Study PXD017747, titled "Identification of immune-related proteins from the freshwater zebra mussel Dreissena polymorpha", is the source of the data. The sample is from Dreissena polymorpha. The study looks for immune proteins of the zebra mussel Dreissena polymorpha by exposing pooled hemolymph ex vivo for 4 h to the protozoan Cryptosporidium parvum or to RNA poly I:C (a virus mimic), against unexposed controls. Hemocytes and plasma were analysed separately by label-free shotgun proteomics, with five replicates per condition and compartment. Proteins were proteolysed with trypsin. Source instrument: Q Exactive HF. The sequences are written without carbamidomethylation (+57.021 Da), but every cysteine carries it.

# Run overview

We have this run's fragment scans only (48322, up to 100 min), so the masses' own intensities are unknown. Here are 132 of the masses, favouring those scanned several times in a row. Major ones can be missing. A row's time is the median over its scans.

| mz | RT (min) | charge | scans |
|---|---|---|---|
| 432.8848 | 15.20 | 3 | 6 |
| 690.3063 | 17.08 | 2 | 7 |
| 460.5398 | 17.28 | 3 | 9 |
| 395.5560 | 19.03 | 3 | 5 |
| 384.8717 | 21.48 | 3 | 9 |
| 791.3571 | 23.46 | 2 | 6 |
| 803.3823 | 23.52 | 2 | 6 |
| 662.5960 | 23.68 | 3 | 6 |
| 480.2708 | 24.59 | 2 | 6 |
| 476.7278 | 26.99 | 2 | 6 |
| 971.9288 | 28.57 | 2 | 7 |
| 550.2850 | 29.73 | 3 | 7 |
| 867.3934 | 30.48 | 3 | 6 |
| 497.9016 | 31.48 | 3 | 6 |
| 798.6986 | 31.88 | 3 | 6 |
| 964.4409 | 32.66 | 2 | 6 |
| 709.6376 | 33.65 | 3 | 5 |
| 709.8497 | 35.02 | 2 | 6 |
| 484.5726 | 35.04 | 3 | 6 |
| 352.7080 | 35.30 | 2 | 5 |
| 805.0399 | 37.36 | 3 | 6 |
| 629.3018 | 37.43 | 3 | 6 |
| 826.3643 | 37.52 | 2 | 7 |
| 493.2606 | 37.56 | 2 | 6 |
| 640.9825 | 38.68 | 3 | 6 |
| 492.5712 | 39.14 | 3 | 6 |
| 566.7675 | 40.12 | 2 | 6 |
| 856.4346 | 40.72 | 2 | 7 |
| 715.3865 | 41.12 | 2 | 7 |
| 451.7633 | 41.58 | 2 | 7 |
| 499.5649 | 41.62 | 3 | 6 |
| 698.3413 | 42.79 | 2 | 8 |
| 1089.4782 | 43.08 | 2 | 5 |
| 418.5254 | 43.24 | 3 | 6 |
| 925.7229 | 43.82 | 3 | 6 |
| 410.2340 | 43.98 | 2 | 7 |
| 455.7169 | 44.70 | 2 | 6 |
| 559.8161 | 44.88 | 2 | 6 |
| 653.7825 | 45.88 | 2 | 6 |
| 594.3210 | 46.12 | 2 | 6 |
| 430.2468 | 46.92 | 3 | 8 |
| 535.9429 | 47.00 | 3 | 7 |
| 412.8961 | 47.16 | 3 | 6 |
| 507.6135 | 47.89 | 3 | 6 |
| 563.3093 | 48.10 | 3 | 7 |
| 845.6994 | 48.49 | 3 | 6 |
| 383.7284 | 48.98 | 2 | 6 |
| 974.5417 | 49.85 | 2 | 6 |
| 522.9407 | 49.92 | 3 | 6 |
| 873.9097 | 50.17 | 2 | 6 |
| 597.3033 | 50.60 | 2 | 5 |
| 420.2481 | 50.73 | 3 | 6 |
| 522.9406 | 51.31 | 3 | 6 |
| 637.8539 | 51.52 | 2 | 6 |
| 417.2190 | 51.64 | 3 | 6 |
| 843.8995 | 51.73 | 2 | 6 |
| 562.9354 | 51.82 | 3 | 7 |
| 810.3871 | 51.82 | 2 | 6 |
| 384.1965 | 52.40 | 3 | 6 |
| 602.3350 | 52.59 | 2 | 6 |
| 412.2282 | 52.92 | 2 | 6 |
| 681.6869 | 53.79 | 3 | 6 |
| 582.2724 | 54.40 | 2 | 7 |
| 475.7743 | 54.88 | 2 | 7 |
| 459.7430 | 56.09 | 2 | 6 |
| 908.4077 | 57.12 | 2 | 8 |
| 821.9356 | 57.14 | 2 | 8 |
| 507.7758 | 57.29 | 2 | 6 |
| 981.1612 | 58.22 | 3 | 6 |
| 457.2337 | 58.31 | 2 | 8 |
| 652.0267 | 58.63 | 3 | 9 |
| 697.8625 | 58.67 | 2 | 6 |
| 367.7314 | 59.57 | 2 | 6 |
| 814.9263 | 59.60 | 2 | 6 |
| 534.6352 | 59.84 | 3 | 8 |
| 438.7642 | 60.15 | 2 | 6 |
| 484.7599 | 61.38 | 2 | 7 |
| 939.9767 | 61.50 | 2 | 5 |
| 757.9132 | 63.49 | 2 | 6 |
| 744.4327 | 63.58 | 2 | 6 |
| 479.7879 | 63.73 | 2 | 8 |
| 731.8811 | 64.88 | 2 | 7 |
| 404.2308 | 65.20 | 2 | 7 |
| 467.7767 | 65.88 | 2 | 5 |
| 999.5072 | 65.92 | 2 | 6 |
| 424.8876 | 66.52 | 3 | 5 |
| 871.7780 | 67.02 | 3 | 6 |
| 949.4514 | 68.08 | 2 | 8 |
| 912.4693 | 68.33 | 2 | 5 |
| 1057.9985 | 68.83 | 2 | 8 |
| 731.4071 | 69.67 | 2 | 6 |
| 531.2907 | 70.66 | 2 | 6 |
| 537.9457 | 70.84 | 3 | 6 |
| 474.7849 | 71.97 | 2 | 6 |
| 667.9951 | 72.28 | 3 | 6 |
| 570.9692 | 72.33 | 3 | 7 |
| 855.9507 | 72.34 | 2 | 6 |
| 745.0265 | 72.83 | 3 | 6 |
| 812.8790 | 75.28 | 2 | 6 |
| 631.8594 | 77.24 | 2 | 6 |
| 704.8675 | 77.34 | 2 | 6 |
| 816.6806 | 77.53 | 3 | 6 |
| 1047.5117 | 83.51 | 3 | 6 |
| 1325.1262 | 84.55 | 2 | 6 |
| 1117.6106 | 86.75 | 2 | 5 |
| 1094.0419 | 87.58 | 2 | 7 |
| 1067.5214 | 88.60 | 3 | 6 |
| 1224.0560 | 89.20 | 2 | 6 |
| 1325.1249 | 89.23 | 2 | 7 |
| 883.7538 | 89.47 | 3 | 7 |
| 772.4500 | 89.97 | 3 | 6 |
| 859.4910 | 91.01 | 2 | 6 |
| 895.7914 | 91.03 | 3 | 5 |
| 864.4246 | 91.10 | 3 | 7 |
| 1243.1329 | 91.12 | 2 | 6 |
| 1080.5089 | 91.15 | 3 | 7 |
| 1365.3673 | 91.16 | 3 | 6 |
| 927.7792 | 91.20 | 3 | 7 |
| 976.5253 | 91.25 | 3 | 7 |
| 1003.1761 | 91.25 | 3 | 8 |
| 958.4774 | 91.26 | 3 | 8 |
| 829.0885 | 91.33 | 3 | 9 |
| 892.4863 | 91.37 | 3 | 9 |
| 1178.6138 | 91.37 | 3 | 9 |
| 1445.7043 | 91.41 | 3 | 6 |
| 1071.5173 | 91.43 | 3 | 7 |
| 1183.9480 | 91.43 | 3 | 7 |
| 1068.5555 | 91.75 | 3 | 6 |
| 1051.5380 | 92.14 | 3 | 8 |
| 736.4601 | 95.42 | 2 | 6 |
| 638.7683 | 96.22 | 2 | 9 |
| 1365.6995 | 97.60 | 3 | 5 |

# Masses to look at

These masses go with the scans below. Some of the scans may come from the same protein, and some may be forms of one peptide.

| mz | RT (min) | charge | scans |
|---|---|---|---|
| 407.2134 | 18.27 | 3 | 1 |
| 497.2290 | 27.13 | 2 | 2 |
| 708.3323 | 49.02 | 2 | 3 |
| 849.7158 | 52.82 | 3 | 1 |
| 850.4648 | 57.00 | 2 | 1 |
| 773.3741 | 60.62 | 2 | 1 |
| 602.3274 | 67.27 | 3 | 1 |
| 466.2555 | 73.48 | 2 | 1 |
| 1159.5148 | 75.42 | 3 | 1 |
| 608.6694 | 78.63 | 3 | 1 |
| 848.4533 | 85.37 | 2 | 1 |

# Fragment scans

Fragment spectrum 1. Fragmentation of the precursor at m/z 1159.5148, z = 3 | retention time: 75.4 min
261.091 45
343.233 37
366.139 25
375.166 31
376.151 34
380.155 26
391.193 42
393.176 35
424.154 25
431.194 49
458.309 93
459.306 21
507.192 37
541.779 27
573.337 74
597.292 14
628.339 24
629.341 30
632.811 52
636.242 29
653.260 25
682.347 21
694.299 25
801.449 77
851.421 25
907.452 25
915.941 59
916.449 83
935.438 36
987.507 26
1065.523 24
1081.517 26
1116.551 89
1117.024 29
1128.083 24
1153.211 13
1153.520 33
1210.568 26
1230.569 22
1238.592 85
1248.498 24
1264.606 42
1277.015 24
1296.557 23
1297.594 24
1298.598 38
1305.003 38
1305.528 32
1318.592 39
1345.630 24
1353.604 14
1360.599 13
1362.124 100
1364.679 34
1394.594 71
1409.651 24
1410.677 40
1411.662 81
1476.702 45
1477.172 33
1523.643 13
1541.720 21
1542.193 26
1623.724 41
Leading candidate: QTYMEVSCPFAQSDERTVNDEADIDDIVAR via the M+2 peak (fairly high)
From: VWFD domain-containing protein (DPMN_056666, A0A9D4HTT9)
Explained peaks:
261.091: int(ME)
375.166: b3-H2O
376.151: b3-NH3
393.176: b3
424.154: int(YME)
458.309: y4
507.192: b4-NH3
573.337: y5
636.242: b5-NH3
653.260: b5
801.449: y7
851.421: y15²⁺
915.941: y16²⁺
916.449: y16²⁺+i
987.507: y9
1116.551: y10
1238.592: y22²⁺
1296.557: b11-H2O
1318.592: y23²⁺
1345.630: y12
1353.604: y24-NH3²⁺
1362.124: y24²⁺
1411.662: y25²⁺
1541.720: y27²⁺

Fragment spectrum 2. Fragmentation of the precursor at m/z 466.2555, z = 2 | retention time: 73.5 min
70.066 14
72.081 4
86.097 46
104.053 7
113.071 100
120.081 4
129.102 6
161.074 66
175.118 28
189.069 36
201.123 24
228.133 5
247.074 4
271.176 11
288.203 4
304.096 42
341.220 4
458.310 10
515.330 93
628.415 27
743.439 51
Leading candidate: (+42.01)-M(+15.99)NILNIR (high)
From: Uncharacterized protein (DPMN_085846, A0A9D3YH90)
Explained peaks:
86.097: imm L/I
104.053: imm M
175.118: y1
228.133: int(NI)
271.176: y2-NH3
288.203: y2
304.096: b2
341.220: int(NIL)
515.330: y4
628.415: y5

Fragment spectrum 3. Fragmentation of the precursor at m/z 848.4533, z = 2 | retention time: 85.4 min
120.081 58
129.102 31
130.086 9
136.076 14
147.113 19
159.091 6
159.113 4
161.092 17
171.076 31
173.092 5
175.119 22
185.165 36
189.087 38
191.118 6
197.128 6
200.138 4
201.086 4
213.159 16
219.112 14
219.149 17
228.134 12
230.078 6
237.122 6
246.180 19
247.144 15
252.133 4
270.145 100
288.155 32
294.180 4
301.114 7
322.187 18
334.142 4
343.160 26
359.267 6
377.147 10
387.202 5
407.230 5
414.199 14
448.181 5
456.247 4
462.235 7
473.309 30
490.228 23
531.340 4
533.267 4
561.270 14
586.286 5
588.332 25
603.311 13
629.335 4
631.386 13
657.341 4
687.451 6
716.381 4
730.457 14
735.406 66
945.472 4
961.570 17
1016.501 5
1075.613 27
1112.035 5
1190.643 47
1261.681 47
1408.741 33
Leading candidate: TSVFADNLIFDNLVK (high)
From: VWFD domain-containing protein (DPMN_056666, A0A9D4HTT9)
Explained peaks:
120.081: imm F
129.102: y1-H2O
130.086: y1-NH3
147.113: y1
161.092: a2
171.076: b2-H2O
185.165: int(LV-CO)
189.087: b2
191.118: int(FA-CO)
200.138: int(NL-CO)
213.159: int(LV)
219.112: int(FA)
219.149: int(VF-CO)
228.134: int(NL)
230.078: int(DN)
246.180: y2
247.144: int(VF)
270.145: b3-H2O
288.155: b3
301.114: int(ADN)
334.142: int(FAD)
343.160: int(DNL)
359.267: y3
377.147: int(FDN)
414.199: int(ADNL)
448.181: int(FADN)
456.247: int(DNLI)
473.309: y4
490.228: int(IFDN)
588.332: y5
735.406: y6
961.570: y8
1075.613: y9
1190.643: y10
1261.681: y11
1408.741: y12

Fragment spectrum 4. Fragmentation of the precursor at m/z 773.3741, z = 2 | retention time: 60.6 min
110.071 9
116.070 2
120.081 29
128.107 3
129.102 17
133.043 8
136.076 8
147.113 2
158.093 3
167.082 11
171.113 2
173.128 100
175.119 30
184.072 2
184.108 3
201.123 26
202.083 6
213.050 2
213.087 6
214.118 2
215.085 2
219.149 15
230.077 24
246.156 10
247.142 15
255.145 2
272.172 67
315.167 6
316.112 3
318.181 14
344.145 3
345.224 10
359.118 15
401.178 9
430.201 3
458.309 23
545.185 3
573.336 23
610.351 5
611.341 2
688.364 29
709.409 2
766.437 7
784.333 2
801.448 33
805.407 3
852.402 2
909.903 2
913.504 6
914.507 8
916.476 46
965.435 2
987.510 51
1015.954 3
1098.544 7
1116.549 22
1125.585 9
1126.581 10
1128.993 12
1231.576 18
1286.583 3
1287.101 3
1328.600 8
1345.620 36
Leading candidate: TVNDEADIDDIVAR (high)
From: VWFD domain-containing protein (DPMN_056666, A0A9D4HTT9)
Explained peaks:
158.093: y1-NH3
171.113: int(VA)
173.128: a2
175.119: y1
201.123: b2
202.083: int(ND-CO)
214.118: int(VN)
230.077: int(ND)
246.156: y2
315.167: b3
316.112: int(DEA)
344.145: int(DID)
345.224: y3
359.118: int(NDE)
458.309: y4
573.336: y5
688.364: y6
801.448: y7
916.476: y8
987.510: y9
1098.544: y10-H2O
1116.549: y10
1231.576: y11
1328.600: y12-NH3
1345.620: y12

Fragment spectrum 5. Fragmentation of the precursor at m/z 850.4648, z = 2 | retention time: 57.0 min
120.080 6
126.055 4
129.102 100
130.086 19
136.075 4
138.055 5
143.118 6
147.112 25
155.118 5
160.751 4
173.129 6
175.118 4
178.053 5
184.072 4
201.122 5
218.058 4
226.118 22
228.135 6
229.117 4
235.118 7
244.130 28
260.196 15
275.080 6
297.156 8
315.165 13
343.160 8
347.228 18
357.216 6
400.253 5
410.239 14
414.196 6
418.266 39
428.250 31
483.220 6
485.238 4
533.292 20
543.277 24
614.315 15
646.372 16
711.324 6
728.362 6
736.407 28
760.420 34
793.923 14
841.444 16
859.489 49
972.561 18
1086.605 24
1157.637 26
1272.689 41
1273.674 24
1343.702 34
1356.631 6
Leading candidate: not identified

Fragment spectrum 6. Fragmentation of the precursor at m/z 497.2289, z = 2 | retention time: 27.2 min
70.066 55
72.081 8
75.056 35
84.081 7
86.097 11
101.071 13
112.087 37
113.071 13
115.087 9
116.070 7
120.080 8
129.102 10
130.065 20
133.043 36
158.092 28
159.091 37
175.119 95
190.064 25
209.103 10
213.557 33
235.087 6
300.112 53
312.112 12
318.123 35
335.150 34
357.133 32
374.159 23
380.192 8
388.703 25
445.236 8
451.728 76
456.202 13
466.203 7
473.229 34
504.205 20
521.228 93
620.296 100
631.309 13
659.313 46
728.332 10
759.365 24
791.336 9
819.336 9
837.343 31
Leading candidate: no confident match

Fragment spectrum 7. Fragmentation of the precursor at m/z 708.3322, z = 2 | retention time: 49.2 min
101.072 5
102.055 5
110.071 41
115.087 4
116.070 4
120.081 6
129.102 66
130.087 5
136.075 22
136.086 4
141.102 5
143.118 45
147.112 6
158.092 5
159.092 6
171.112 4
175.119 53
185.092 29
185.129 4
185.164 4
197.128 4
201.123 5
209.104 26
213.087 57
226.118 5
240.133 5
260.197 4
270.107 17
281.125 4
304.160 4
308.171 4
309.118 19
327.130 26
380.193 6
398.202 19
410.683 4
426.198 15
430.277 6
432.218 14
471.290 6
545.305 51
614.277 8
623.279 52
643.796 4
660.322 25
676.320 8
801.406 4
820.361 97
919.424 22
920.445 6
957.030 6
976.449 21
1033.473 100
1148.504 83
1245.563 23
Leading candidate: GIPDGGVCDLQER (high)
From: VWFD domain-containing protein (DPMN_056666, A0A9D4HTT9)
Explained peaks:
101.072: imm Q
102.055: imm E
143.118: a2
158.092: y1-NH3
171.112: b2
175.119: y1
185.092: int(PD-CO)
213.087: int(PD)
270.107: int(PDG)
304.160: y2
327.130: int(PDGG)
410.683: y6²⁺
426.198: int(PDGGV)
432.218: y3
545.305: y4
614.277: y11-H2O²⁺
623.279: y11²⁺
660.322: y5
820.361: y6
919.424: y7
976.449: y8
1033.473: y9
1148.504: y10
1245.563: y11

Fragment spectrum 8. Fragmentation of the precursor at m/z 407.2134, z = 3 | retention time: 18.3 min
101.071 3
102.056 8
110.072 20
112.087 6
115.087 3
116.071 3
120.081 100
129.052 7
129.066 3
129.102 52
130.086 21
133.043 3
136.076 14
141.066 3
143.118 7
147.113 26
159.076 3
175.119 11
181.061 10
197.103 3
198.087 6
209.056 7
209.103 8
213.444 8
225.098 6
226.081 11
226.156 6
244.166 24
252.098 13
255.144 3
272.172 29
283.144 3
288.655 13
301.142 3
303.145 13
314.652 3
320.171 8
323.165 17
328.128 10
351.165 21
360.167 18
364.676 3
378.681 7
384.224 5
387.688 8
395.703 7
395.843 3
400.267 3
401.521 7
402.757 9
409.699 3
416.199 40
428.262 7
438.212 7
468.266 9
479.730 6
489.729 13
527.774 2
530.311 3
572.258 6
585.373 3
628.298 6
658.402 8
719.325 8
Leading candidate: FYRHDVGTPK (high)
From: VWFD domain-containing protein (DPMN_056666, A0A9D4HTT9)
Explained peaks:
110.072: imm H
112.087: imm R-NH3
120.081: imm F
129.102: y1-H2O
130.086: y1-NH3
136.076: imm Y
147.113: y1
226.156: y2-H2O
244.166: y2
283.144: a2
351.165: b5-H2O²⁺
360.167: b5²⁺
384.224: y4-H2O
409.699: b6²⁺
438.212: b7²⁺
479.730: b8-H2O²⁺
527.774: y9-H2O²⁺
572.258: int(YRHD)
719.325: b5

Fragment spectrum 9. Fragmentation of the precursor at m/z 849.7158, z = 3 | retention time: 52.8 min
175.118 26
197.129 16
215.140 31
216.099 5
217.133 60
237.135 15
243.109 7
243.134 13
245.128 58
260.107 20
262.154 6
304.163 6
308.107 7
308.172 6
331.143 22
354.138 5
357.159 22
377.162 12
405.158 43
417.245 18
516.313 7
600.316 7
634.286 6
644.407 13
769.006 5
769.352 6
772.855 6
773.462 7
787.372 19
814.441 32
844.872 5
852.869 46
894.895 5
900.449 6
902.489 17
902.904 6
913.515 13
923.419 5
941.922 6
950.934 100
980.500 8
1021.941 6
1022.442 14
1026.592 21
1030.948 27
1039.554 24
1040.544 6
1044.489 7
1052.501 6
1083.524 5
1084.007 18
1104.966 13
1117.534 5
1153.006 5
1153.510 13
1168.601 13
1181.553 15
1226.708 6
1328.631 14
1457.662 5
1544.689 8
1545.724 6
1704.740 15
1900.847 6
Leading candidate: LEPFCPVCSECEHEEKVLER (high)
From: C1q domain-containing protein (DPMN_192722, A0A9D4BH43)
Explained peaks:
175.118: y1
197.129: int(PV)
215.140: a2
217.133: int(PF-CO)
243.134: b2
245.128: int(PF)
260.107: int(VC)
304.163: y2
308.107: int(FC)
357.159: int(CPV)
405.158: int(PFC)
417.245: y3
516.313: y4
644.407: y5
769.006: y18³⁺
772.855: y12²⁺
773.462: y6
852.869: y13²⁺
902.489: y7
941.922: y15-H2O²⁺
950.934: y15²⁺
1021.941: y16-H2O²⁺
1022.442: y16-NH3²⁺
1030.948: y16²⁺
1039.554: y8
1153.006: y18²⁺
1153.510: y18²⁺+i
1168.601: y9
1328.631: y10
1457.662: y11
1544.689: y12
1704.740: y13
1900.847: y15

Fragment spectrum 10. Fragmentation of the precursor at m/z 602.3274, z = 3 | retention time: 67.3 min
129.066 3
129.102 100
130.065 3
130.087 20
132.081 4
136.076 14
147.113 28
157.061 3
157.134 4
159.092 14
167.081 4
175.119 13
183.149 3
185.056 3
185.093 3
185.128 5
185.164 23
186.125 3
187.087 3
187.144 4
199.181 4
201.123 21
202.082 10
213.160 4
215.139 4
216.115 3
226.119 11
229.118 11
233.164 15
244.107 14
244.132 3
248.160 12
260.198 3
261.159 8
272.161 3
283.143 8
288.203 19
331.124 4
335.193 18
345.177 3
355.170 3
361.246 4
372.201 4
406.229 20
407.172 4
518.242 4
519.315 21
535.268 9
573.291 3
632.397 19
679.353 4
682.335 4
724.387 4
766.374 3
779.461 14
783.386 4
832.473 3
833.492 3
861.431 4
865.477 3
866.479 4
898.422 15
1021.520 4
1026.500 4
Leading candidate: KGWYFTDKFILASTK (high)
From: VWFD domain-containing protein (DPMN_056666, A0A9D4HTT9)
Explained peaks:
129.102: y1-H2O
130.087: y1-NH3
136.076: imm Y
147.113: y1
159.092: y3-H2O²⁺
186.125: b2
248.160: y2
272.161: int(LAS)
335.193: y3
345.177: int(TDK)
355.170: b3-NH3
372.201: b3
406.229: y4
407.172: int(GWY)
518.242: b4-NH3
519.315: y5
535.268: b4
632.397: y6
682.335: b5
779.461: y7
783.386: b6
898.422: b7
1026.500: b8

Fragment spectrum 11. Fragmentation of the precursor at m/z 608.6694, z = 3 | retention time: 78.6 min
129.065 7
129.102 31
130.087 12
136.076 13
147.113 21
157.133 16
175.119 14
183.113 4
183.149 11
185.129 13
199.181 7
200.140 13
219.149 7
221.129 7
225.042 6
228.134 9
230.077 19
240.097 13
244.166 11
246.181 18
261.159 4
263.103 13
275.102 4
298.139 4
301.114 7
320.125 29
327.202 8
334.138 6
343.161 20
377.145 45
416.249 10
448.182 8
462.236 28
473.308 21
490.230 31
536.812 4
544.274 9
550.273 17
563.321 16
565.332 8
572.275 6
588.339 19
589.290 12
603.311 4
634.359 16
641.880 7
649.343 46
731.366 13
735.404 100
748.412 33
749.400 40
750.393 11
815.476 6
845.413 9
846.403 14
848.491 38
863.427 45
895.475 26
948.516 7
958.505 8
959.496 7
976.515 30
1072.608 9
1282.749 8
Relative to scan 3, the neutral mass is about 128.09 Da heavier. Shared peaks include scan 3's y1, y2, y4, y5 and y6. Shifted by that mass: scan 3's b3 to 416.249 (b4 here).
Leading candidate: KTSVFADNLIFDNLVK (high)
From: VWFD domain-containing protein (DPMN_056666, A0A9D4HTT9)
Explained peaks:
129.102: y1-H2O
130.087: y1-NH3
147.113: y1
246.181: y2
301.114: int(ADN)
327.202: int(NLV)
334.138: int(FAD)
343.161: int(DNL)
377.145: int(FDN)
416.249: b4
448.182: int(FADN)
473.308: y4
490.230: int(IFDN)
563.321: b5
588.339: y5
634.359: b6
731.366: b7-H2O
735.404: y6
845.413: b8-H2O
846.403: b8-NH3
848.491: y7
863.427: b8
948.516: a9
958.505: b9-H2O
959.496: b9-NH3
976.515: b9

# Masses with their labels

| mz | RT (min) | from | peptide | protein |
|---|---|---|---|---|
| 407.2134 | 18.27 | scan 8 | FYRHDVGTPK | VWFD domain-containing protein (A0A9D4HTT9) |
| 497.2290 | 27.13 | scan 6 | unlabelled | - |
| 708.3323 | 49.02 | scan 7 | GIPDGGVCDLQER | VWFD domain-containing protein (A0A9D4HTT9) |
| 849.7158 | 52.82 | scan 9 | LEPFCPVCSECEHEEKVLER | C1q domain-containing protein (A0A9D4BH43) |
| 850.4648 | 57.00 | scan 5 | unlabelled | - |
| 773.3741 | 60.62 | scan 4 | TVNDEADIDDIVAR | VWFD domain-containing protein (A0A9D4HTT9) |
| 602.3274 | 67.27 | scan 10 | KGWYFTDKFILASTK | VWFD domain-containing protein (A0A9D4HTT9) |
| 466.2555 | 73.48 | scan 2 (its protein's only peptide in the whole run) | (+42.01)-M(+15.99)NILNIR | Uncharacterized protein (A0A9D3YH90) (rests on one peptide) |
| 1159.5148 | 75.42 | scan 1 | QTYMEVSCPFAQSDERTVNDEADIDDIVAR via the M+2 peak | VWFD domain-containing protein (A0A9D4HTT9) |
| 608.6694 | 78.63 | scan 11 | KTSVFADNLIFDNLVK | VWFD domain-containing protein (A0A9D4HTT9) |
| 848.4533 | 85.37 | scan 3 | TSVFADNLIFDNLVK | VWFD domain-containing protein (A0A9D4HTT9) |

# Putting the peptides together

- Scans 1, 3, 4, 7, 8, 10 and 11: 7 peptides of VWFD domain-containing protein (DPMN_056666, A0A9D4HTT9). These scans cover residues 55-69, 342-351, 831-843, 847-862 and 889-918 of its 1013 residues.